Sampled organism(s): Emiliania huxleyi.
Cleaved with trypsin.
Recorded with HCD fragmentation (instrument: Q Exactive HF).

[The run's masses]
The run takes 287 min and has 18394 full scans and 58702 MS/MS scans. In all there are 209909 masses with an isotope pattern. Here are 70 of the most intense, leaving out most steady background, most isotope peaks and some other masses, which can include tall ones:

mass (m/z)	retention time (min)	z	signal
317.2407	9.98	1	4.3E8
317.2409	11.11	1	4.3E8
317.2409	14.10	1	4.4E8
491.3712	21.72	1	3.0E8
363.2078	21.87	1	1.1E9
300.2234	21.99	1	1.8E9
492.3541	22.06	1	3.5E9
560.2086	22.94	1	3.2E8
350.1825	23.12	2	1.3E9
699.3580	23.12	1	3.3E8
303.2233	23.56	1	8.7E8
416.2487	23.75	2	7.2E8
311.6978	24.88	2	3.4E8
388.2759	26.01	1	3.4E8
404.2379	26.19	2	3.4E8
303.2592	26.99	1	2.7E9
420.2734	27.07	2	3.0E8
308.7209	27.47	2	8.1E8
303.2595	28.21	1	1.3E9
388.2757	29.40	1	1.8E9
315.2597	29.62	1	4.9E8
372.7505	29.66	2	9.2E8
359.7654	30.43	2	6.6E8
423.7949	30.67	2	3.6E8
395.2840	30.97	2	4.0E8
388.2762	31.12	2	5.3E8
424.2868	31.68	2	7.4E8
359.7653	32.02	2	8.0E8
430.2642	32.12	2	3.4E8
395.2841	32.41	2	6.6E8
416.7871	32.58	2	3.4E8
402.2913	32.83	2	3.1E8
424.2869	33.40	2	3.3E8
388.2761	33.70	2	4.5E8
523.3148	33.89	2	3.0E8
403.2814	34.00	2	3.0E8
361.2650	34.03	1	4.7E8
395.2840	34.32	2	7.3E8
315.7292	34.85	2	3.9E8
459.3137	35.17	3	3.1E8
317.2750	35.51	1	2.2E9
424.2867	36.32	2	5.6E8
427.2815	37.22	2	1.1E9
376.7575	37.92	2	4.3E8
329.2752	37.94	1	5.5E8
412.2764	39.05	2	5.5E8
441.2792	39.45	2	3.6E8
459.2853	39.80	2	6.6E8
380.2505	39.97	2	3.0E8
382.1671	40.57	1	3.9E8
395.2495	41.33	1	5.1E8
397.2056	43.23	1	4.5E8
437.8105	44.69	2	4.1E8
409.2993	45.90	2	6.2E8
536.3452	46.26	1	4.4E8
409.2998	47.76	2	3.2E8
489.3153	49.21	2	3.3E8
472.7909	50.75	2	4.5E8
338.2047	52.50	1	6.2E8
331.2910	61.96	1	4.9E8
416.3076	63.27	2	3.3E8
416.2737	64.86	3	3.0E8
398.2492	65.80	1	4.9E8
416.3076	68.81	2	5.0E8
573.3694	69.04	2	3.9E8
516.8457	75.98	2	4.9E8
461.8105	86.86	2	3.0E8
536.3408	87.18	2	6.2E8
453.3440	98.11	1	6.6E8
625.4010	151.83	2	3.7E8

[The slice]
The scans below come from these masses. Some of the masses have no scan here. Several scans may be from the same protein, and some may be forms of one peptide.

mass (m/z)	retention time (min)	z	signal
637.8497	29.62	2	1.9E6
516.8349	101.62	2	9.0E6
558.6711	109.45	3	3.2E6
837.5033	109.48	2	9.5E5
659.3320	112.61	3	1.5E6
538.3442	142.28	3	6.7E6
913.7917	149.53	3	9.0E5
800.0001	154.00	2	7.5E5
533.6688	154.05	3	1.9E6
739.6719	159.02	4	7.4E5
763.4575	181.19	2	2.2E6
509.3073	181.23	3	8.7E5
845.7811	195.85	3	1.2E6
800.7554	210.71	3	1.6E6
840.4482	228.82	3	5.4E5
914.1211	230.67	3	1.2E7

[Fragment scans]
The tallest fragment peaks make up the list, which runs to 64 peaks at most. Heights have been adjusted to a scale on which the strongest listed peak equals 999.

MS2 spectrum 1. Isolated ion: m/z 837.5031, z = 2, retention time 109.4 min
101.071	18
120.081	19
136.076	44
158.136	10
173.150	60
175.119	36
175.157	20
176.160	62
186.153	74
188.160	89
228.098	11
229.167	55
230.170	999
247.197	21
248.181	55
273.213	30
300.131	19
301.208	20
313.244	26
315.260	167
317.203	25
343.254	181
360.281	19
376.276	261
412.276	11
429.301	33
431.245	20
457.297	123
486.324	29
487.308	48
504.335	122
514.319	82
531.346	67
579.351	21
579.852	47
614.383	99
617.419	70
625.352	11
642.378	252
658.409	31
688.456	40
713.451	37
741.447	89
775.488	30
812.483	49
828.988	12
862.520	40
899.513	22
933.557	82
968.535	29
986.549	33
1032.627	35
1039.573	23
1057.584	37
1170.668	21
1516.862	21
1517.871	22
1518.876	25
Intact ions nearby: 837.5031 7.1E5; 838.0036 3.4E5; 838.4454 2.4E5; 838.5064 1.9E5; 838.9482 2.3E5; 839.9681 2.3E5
Interpreted peaks:
376.276,y1 +K[TMT6plex]
504.335,y2 +Q
617.419,y3 +L
688.456,y4 +A
775.488,y5 +S
862.520,y6 +S
933.557,y7 +A
1032.627,y8 +V
343.254,b1 +[TMT6plex]-L
457.297,b2 +N
514.319,b3 +G
642.378,b4 +Q
741.447,b5 +V
812.483,b6 +A
899.513,b7 +S
986.549,b8 +S
1057.584,b9 +A
1170.668,b10 +L
487.308,y2-17
625.352,b4-17
968.535,b8-18
1039.573,b9-18
315.260,a1
429.301,a2
486.324,a3
614.383,a4
713.451,a5
828.988,precursor-17^2+
300.131,internal-NGQ
101.071,immonium Q
230.170,intact tag
Interpretation: [TMT6plex]-LNGQVASSALQK[TMT6plex], probability 99%
Protein: peptidylprolyl isomerase (EMIHUDRAFT_440955, R1F9L9)

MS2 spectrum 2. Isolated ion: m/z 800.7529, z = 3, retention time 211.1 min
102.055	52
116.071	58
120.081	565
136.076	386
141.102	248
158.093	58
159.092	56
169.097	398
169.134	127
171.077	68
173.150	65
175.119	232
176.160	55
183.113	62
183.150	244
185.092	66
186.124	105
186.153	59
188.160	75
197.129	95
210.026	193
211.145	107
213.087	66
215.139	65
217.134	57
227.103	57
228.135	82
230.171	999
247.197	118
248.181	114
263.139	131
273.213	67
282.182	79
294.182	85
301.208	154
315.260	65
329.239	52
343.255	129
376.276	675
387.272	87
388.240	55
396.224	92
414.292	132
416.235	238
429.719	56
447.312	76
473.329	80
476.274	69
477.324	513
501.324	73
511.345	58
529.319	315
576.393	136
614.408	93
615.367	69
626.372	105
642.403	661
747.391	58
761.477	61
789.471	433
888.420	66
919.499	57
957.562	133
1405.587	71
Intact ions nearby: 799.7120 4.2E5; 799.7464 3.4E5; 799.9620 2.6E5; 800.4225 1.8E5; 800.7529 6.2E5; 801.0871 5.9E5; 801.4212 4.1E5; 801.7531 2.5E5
Interpreted peaks:
175.119,y1 +R
387.272,y3 +LV
919.499,y8
476.274,b2 +[TMT6plex]-M[Oxidation]V
747.391,b5 +VDG
158.093,y1-17
511.345,b3-64
626.372,b4-64
120.081,immonium F
136.076,immonium Y
230.171,intact tag
Interpretation: [TMT6plex]-M[Oxidation]VVDGYTSPITAGNFVDLVR isolated at M+1, probability 30%
Protein: peptidylprolyl isomerase (EMIHUDRAFT_440955, R1F9L9), if the peptide is right

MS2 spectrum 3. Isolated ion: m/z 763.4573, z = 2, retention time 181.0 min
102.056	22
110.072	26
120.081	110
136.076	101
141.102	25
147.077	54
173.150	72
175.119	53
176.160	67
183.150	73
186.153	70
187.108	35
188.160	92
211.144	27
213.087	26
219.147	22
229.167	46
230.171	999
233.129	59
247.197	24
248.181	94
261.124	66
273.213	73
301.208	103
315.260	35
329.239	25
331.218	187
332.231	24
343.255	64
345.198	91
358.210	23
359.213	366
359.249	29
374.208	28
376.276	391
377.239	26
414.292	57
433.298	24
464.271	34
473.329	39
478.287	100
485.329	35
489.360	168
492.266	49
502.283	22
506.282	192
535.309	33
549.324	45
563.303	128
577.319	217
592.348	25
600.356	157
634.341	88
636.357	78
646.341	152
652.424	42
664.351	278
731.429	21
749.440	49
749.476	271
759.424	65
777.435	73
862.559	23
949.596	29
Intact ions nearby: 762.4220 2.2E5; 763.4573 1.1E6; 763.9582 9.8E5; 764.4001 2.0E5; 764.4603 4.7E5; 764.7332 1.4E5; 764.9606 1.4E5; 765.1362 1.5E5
Interpreted peaks:
376.276,y1 +K[TMT6plex]
489.360,y2 +L
652.424,y3 +Y
749.476,y4 +P
862.559,y5 +L
949.596,y6 +S
359.213,b1 +[TMT6plex]-E
506.282,b2 +F
577.319,b3 +A
664.351,b4 +S
777.435,b5 +L
359.249,y1-17
646.341,b4-18
759.424,b5-18
331.218,a1
478.287,a2
549.324,a3
636.357,a4
749.440,a5
183.150,internal-LP-28
211.144,internal-LP
233.129,internal-PY-28
261.124,internal-PY
374.208,internal-LPY
102.056,immonium E
120.081,immonium F
136.076,immonium Y
230.171,intact tag
Interpretation: [TMT6plex]-EFASLPYLK[TMT6plex], probability 99%
Protein: peptidylprolyl isomerase (EMIHUDRAFT_440955, R1F9L9)

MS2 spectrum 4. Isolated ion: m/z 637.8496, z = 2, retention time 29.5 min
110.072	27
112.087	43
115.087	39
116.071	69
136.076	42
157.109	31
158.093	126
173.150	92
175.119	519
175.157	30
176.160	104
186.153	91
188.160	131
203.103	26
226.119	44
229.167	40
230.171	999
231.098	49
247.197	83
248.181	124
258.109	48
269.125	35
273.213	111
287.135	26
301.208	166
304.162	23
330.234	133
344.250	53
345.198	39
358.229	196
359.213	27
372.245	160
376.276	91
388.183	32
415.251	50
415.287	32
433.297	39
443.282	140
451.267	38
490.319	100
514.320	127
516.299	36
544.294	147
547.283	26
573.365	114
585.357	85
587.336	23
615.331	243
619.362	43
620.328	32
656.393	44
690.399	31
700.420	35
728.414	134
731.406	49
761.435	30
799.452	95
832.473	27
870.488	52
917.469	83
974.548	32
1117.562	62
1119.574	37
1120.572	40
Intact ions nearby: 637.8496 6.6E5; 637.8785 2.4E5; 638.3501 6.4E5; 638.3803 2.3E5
Interpreted peaks:
175.119,y1 +R
304.162,y2 +E
547.283,y5 +AAT
731.406,y7 +AL
917.469,y9 +GE
358.229,b1 +[TMT6plex]-Q
415.251,b2 +G
544.294,b3 +E
615.331,b4 +A
728.414,b5 +L
799.452,b6 +A
870.488,b7 +A
157.109,y1-18
158.093,y1-17
287.135,y2-17
388.183,y3-17
330.234,a1
516.299,a3
587.336,a4
700.420,a5
258.109,internal-GEA
112.087,immonium R-17
230.171,intact tag
Interpretation: [TMT6plex]-QGEALAATER, probability 99%
Protein: peptidylprolyl isomerase (EMIHUDRAFT_440955, R1F9L9)

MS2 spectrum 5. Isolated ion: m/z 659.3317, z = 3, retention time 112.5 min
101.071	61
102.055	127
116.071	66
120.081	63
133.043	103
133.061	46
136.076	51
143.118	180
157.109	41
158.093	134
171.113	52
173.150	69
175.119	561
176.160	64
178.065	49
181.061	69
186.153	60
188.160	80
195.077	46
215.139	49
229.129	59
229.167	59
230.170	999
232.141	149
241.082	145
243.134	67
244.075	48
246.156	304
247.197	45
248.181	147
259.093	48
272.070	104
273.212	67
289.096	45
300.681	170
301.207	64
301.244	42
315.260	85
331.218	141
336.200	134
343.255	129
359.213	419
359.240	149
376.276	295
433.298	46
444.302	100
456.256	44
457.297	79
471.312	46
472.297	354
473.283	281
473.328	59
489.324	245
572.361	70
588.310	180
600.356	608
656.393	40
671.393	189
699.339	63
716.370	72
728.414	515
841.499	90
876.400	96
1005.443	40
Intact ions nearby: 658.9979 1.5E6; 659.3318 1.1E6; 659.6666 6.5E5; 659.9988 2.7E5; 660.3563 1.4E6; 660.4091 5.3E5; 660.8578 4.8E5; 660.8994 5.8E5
Interpreted peaks:
175.119,y1 +R
246.156,y2 +A
359.240,y3 +L
473.283,y4 +N
588.310,y5 +D
716.370,y6 +Q
876.400,y7 +C[Carbamidomethyl]
1005.443,y8 +E
359.213,b1 +[TMT6plex]-E
472.297,b2 +L
600.356,b3 +Q
671.393,b4 +A
728.414,b5 +G
841.499,b6 +L
157.109,y1-18
158.093,y1-17
229.129,y2-17
456.256,y4-17
699.339,y6-17
331.218,a1
444.302,a2
572.361,a3
143.118,internal-GL-28
171.113,internal-GL
215.139,internal-LE-28
241.082,internal-EE-18
243.134,internal-LE
259.093,internal-EE
289.096,internal-C[Carbamidomethyl]Q
101.071,immonium Q
102.055,immonium E
133.043,immonium C(cam)
230.170,intact tag
Interpretation: [TMT6plex]-ELQAGLEEC[Carbamidomethyl]QDNLAR isolated at M+1, probability 99%
Protein: peptidylprolyl isomerase (EMIHUDRAFT_440955, R1F9L9)

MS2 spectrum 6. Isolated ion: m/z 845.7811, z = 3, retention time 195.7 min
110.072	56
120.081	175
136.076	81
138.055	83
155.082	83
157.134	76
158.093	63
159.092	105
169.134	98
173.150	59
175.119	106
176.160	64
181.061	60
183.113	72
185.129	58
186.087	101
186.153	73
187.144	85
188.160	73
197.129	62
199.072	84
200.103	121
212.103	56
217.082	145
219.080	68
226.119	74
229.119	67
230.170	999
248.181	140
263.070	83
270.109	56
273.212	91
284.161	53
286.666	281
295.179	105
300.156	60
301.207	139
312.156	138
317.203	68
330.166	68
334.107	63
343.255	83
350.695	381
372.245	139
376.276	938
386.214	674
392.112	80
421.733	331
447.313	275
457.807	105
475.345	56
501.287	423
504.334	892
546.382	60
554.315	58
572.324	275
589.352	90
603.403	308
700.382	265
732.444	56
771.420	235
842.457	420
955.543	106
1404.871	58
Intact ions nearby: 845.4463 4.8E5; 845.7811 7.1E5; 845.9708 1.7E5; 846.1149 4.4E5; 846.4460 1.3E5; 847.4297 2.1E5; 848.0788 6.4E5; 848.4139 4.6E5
Interpreted peaks:
376.276,y1 +K[TMT6plex]
447.313,y2 +A
504.334,y3 +G
603.403,y4 +V
732.444,y5 +E
301.207,b1 +[TMT6plex]-A
372.245,b2 +A
501.287,b3 +E
572.324,b4 +A
700.382,b5 +Q
771.420,b6 +A
842.457,b7 +A
955.543,b8 +L
554.315,b4-18
273.212,a1
157.134,internal-AL-28
158.093,internal-NA-28
185.129,internal-AL
186.087,internal-NA
199.072,internal-DT-18
200.103,internal-AQ
217.082,internal-DT
219.080,internal-AM[Oxidation]
229.119,internal-LD
263.070,internal-M[Oxidation]D
300.156,internal-ALD
312.156,internal-LDT-18
330.166,internal-LDT
334.107,internal-AM[Oxidation]D
392.112,internal-M[Oxidation]DE
230.170,intact tag
Interpretation: [TMT6plex]-AAEAQAALDTINAAM[Oxidation]DEVGAK[TMT6plex] isolated at M+1, probability 99%
Protein: peptidylprolyl isomerase (EMIHUDRAFT_440955, R1F9L9)

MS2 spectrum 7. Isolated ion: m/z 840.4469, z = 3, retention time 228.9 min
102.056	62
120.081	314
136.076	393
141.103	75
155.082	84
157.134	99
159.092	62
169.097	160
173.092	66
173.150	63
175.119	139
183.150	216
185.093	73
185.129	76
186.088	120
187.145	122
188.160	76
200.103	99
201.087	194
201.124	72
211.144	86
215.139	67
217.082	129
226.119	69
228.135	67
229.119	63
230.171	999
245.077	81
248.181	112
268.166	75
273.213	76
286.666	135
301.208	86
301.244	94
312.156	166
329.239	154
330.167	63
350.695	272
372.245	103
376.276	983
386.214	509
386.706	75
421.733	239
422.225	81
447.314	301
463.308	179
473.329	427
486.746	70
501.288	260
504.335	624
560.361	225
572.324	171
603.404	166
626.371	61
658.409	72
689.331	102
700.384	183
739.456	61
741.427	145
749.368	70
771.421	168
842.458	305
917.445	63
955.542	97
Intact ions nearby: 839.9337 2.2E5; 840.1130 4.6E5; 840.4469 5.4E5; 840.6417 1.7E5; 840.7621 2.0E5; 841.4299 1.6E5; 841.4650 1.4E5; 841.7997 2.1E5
Interpreted peaks:
376.276,y1 +K[TMT6plex]
447.314,y2 +A
504.335,y3 +G
603.404,y4 +V
301.208,b1 +[TMT6plex]-A
372.245,b2 +A
501.288,b3 +E
572.324,b4 +A
700.384,b5 +Q
771.421,b6 +A
842.458,b7 +A
955.542,b8 +L
273.213,a1
228.135,internal-VGA
312.156,internal-LDT-18
330.167,internal-LDT
102.056,immonium E
230.171,intact tag
Interpretation: [TMT6plex]-AAEAQAALDTINAAMDEVGAK[TMT6plex] isolated at M+1, probability 95%
Protein: peptidylprolyl isomerase (EMIHUDRAFT_440955, R1F9L9)

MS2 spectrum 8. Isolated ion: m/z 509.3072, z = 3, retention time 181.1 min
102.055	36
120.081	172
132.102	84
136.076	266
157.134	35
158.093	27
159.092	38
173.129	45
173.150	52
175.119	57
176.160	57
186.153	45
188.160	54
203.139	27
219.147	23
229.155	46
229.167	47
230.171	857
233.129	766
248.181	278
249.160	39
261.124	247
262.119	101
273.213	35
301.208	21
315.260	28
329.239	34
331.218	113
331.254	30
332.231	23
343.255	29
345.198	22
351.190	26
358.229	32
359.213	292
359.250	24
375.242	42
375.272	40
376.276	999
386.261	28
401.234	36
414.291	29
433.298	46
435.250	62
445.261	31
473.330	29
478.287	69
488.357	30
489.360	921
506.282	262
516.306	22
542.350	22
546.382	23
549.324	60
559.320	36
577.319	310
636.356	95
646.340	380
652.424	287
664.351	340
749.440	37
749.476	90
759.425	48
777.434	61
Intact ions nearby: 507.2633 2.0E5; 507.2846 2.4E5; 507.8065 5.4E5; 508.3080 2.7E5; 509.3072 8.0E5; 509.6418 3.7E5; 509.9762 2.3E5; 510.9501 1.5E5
Same neutral mass as scan 3, at another charge and at about the same time. Shared peaks include scan 3's b2, b3, b4, b5, y1, y2, y3 and y4.
Interpreted peaks:
376.276,y1 +K[TMT6plex]
489.360,y2 +L
652.424,y3 +Y
749.476,y4 +P
375.242,y4^2+
359.213,b1 +[TMT6plex]-E
506.282,b2 +F
577.319,b3 +A
664.351,b4 +S
777.434,b5 +L
359.250,y1-17
646.340,b4-18
759.425,b5-18
331.218,a1
478.287,a2
549.324,a3
636.356,a4
749.440,a5
233.129,internal-PY-28
261.124,internal-PY
102.055,immonium E
120.081,immonium F
136.076,immonium Y
230.171,intact tag
Interpretation: [TMT6plex]-EFASLPYLK[TMT6plex], probability 99%
Protein: peptidylprolyl isomerase (EMIHUDRAFT_440955, R1F9L9)

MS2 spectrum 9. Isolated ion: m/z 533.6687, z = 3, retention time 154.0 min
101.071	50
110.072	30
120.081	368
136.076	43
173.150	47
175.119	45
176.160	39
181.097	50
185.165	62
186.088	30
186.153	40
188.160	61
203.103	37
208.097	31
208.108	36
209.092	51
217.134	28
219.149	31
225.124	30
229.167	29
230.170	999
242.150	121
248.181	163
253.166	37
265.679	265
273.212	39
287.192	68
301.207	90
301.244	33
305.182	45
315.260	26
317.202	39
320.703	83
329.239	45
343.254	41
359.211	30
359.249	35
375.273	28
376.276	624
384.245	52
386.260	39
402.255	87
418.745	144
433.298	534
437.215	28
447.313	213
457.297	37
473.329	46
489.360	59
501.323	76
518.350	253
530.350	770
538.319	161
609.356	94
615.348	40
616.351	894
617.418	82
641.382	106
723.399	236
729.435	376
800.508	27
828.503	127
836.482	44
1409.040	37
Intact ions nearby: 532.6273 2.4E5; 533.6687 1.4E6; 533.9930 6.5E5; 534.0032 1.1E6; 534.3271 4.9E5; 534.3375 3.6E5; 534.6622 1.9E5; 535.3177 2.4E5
Interpreted peaks:
376.276,y1 +K[TMT6plex]
433.298,y2 +G
530.350,y3 +P
265.679,y3^2+
301.207,b1 +[TMT6plex]-A
402.255,b2 +T
501.323,b3 +V
616.351,b4 +D
729.435,b5 +L
828.503,b6 +V
359.249,y1-17
641.382,y4-17
384.245,b2-18
273.212,a1
473.329,a3
800.508,a6
242.150,internal-LQ
101.071,immonium Q
230.170,intact tag
Interpretation: [TMT6plex]-ATVDLVLQPGK[TMT6plex], probability 99%
Protein: peptidylprolyl isomerase (EMIHUDRAFT_440955, R1F9L9)
Looks chimeric with: [TMT6plex]-GPPGANLFVAAK[TMT6plex] (3+), giving y2 447.313, y3 518.350, b4 538.319, b5 609.356, y4 617.418, b6 723.399, b7 836.482

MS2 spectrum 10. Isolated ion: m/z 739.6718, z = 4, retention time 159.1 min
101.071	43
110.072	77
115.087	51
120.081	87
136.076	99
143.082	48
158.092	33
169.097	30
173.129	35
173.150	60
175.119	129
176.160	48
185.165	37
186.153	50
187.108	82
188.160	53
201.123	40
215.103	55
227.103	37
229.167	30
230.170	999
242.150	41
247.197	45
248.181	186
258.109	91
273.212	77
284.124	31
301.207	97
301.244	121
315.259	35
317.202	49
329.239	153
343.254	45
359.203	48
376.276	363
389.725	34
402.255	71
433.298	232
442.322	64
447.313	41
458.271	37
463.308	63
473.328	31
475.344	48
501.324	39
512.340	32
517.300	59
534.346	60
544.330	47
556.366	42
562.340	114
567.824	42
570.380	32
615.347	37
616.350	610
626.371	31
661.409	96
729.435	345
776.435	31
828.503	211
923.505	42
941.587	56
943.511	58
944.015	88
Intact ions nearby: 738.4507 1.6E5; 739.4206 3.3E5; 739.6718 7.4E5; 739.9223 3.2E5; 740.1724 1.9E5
Interpreted peaks:
376.276,y1 +K[TMT6plex]
433.298,y2 +G
562.340,y3 +E
661.409,y4 +V
776.435,y5 +D
923.505,y6 +F
943.511,y13^2+
301.207,b1 +[TMT6plex]-A
402.255,b2 +T
501.324,b3 +V
616.350,b4 +D
729.435,b5 +L
828.503,b6 +V
941.587,b7 +L
544.330,y3-18
273.212,a1
473.328,a3
173.129,internal-TV-28
187.108,internal-VD-28
201.123,internal-TV
215.103,internal-VD
242.150,internal-LQ
512.340,internal-PGK[TMT6plex]
101.071,immonium Q
110.072,immonium H
120.081,immonium F
230.170,intact tag
944.015,y13^2+ isotope
Interpretation: [TMT6plex]-ATVDLVLQPGK[TMT6plex]EHGQFDVEGK[TMT6plex] isolated at M+1, probability 99%
Protein: peptidylprolyl isomerase (EMIHUDRAFT_440955, R1F9L9)

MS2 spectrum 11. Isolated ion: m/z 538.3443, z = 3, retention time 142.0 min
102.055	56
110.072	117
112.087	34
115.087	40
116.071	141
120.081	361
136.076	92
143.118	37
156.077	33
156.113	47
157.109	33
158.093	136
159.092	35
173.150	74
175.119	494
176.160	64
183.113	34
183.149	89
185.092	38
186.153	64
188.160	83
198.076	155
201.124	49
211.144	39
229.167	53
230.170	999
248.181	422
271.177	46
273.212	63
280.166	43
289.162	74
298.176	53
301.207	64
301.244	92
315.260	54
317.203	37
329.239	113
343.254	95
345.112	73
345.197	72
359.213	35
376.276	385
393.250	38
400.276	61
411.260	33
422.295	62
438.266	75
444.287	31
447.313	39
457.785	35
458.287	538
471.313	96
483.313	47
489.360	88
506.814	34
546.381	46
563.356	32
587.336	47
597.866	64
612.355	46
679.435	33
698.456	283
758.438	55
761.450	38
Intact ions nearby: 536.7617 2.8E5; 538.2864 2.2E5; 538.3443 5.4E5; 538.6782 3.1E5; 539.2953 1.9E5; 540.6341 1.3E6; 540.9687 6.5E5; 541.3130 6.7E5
Interpreted peaks:
175.119,y1 +R
301.207,y5^2+
698.456,y6 +P
329.239,b1 +[TMT6plex]-V
458.287,b4^2+ +NK[TMT6plex]D
506.814,b5^2+ +P
563.356,b6^2+ +I
157.109,y1-18
158.093,y1-17
271.177,y2-17
597.866,b7-18^2+
301.244,a1
280.166,internal-PIS-18
298.176,internal-PIS
411.260,internal-PISL
587.336,internal-NK[TMT6plex]D
112.087,immonium R-17
230.170,intact tag
Interpretation: [TMT6plex]-VNK[TMT6plex]DPISLLR, probability 65%
Protein: peptidylprolyl isomerase (EMIHUDRAFT_440955, R1F9L9), if the peptide is right

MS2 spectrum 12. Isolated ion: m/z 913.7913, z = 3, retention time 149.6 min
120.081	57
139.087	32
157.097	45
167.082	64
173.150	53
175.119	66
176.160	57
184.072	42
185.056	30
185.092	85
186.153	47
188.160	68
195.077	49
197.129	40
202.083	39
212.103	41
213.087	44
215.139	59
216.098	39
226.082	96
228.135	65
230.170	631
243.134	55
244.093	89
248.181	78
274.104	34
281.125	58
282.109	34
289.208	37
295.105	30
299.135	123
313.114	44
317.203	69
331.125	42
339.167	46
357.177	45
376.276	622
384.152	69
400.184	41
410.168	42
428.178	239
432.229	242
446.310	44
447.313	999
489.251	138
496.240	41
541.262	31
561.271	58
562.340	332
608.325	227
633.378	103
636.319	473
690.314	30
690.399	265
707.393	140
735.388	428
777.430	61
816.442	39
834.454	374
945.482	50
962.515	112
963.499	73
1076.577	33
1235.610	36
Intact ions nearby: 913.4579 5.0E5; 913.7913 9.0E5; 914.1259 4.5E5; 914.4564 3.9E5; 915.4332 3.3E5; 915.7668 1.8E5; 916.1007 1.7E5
Interpreted peaks:
376.276,y1 +K[TMT6plex]
447.313,y2 +A
562.340,y3 +D
633.378,y4 +A
690.399,y5 +G
777.430,y6 +S
963.499,y8 +EG
1076.577,y9 +L
317.203,b1 +[TMT6plex]-S
432.229,b2 +D
489.251,b3 +G
636.319,b4 +F
735.388,b5 +V
834.454,b6 +V
962.515,b7 +Q
1235.610,b10 +TGD
816.442,b6-18
945.482,b7-17
289.208,a1
608.325,a4
707.393,a5
157.097,internal-PS-28
167.082,internal-PS-18
184.072,internal-SN-18
185.092,internal-PS
202.083,internal-SN
213.087,internal-DP
215.139,internal-EL-28
216.098,internal-SGA
226.082,internal-NE-18
228.135,internal-VQ
243.134,internal-EL
244.093,internal-NE
274.104,internal-TGD
281.125,internal-PSN-18
299.135,internal-PSN
313.114,internal-SNE-18
331.125,internal-SNE
339.167,internal-NEL-18
357.177,internal-NEL
428.178,internal-PSNE
541.262,internal-PSNEL
120.081,immonium F
230.170,intact tag
Interpretation: [TMT6plex]-SDGFVVQTGDPSNELEGSGADAK[TMT6plex] isolated at M+1, probability 99%
Protein: peptidylprolyl isomerase (EMIHUDRAFT_440955, R1F9L9)

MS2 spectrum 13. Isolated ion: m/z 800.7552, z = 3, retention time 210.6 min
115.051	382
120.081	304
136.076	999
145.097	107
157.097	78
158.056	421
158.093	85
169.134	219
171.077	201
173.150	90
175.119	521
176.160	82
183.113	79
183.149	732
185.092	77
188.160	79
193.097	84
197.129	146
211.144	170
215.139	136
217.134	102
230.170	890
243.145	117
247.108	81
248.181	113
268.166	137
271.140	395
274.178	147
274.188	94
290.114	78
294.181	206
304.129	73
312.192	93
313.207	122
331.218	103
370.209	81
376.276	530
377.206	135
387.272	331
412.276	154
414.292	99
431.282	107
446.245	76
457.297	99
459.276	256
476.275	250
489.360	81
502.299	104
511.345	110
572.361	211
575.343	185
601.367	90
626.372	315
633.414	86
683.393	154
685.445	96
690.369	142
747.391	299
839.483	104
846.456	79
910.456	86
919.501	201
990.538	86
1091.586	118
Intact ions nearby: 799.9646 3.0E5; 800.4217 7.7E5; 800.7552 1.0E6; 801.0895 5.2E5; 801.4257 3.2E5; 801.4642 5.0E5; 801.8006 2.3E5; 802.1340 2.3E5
Interpreted peaks:
175.119,y1 +R
274.188,y2 +V
387.272,y3 +L
502.299,y4 +D
601.367,y5 +V
919.501,y8 +GNF
990.538,y9 +A
1091.586,y10 +T
377.206,b1 +[TMT6plex]-M[Oxidation]
476.275,b2 +V
575.343,b3 +V
690.369,b4 +D
747.391,b5 +G
910.456,b6 +Y
158.093,y1-17
412.276,b2-64
511.345,b3-64
626.372,b4-64
683.393,b5-64
846.456,b6-64
294.181,internal-PIT-18
312.192,internal-PIT
120.081,immonium F
136.076,immonium Y
230.170,intact tag
Interpretation: [TMT6plex]-M[Oxidation]VVDGYTSPITAGNFVDLVR isolated at M+1, probability 99%
Protein: peptidylprolyl isomerase (EMIHUDRAFT_440955, R1F9L9)

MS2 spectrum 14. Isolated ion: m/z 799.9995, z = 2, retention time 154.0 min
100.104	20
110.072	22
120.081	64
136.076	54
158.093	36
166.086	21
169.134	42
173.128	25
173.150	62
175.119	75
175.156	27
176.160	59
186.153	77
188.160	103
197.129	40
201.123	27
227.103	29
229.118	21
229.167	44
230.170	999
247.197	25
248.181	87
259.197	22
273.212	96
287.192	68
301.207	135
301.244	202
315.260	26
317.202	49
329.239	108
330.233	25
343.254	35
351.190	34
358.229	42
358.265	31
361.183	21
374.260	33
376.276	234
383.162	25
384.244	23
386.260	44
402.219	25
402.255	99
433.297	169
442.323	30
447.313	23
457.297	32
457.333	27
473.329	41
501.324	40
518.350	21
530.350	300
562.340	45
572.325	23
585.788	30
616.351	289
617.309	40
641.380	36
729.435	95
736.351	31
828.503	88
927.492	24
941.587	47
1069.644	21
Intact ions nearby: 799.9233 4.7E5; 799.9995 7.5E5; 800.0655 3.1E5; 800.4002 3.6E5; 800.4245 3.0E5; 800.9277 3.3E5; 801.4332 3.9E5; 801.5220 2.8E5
The same neutral mass as scan 9, at another charge and at about the same time. The peaks in common include scan 9's b2, b3, b4, b5, b6, y1, y2 and y3.
Interpreted peaks:
376.276,y1 +K[TMT6plex]
433.297,y2 +G
530.350,y3 +P
301.207,b1 +[TMT6plex]-A
402.255,b2 +T
501.324,b3 +V
616.351,b4 +D
729.435,b5 +L
828.503,b6 +V
941.587,b7 +L
1069.644,b8 +Q
358.265,y1-18
641.380,y4-17
384.244,b2-18
273.212,a1
374.260,a2
473.329,a3
230.170,intact tag
Interpretation: [TMT6plex]-ATVDLVLQPGK[TMT6plex], probability 99%
Protein: peptidylprolyl isomerase (EMIHUDRAFT_440955, R1F9L9)

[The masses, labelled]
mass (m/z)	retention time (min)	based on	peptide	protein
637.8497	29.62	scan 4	[TMT6plex]-QGEALAATER	peptidylprolyl isomerase (R1F9L9)
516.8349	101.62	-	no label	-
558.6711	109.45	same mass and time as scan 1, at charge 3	[TMT6plex]-LNGQVASSALQK[TMT6plex]	peptidylprolyl isomerase (R1F9L9)
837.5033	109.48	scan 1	[TMT6plex]-LNGQVASSALQK[TMT6plex]	peptidylprolyl isomerase (R1F9L9)
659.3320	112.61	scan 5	[TMT6plex]-ELQAGLEEC[Carbamidomethyl]QDNLAR isolated at M+1	peptidylprolyl isomerase (R1F9L9)
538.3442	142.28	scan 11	[TMT6plex]-VNK[TMT6plex]DPISLLR (uncertain)	peptidylprolyl isomerase (R1F9L9), if the peptide is right
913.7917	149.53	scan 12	[TMT6plex]-SDGFVVQTGDPSNELEGSGADAK[TMT6plex] isolated at M+1	peptidylprolyl isomerase (R1F9L9)
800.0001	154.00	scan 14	[TMT6plex]-ATVDLVLQPGK[TMT6plex]	peptidylprolyl isomerase (R1F9L9)
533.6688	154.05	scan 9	[TMT6plex]-ATVDLVLQPGK[TMT6plex]	peptidylprolyl isomerase (R1F9L9)
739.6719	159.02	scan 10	[TMT6plex]-ATVDLVLQPGK[TMT6plex]EHGQFDVEGK[TMT6plex] isolated at M+1	peptidylprolyl isomerase (R1F9L9)
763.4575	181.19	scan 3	[TMT6plex]-EFASLPYLK[TMT6plex]	peptidylprolyl isomerase (R1F9L9)
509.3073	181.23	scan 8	[TMT6plex]-EFASLPYLK[TMT6plex]	peptidylprolyl isomerase (R1F9L9)
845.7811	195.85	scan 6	[TMT6plex]-AAEAQAALDTINAAM[Oxidation]DEVGAK[TMT6plex] isolated at M+1	peptidylprolyl isomerase (R1F9L9)
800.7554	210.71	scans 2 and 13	[TMT6plex]-M[Oxidation]VVDGYTSPITAGNFVDLVR isolated at M+1	peptidylprolyl isomerase (R1F9L9)
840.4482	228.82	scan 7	[TMT6plex]-AAEAQAALDTINAAMDEVGAK[TMT6plex] isolated at M+1	peptidylprolyl isomerase (R1F9L9)
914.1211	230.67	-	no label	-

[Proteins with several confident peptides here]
- Scans 1, 3, 4, 5, 6, 7, 8, 9, 10, 12, 13 and 14: 9 peptides of peptidylprolyl isomerase (EMIHUDRAFT_440955, R1F9L9). These scans cover residues 79-105, 125-145, 151-160, 184-192, 195-215, 224-243 and 255-277 of its 412 residues. Scans 2 and 11 may belong here too.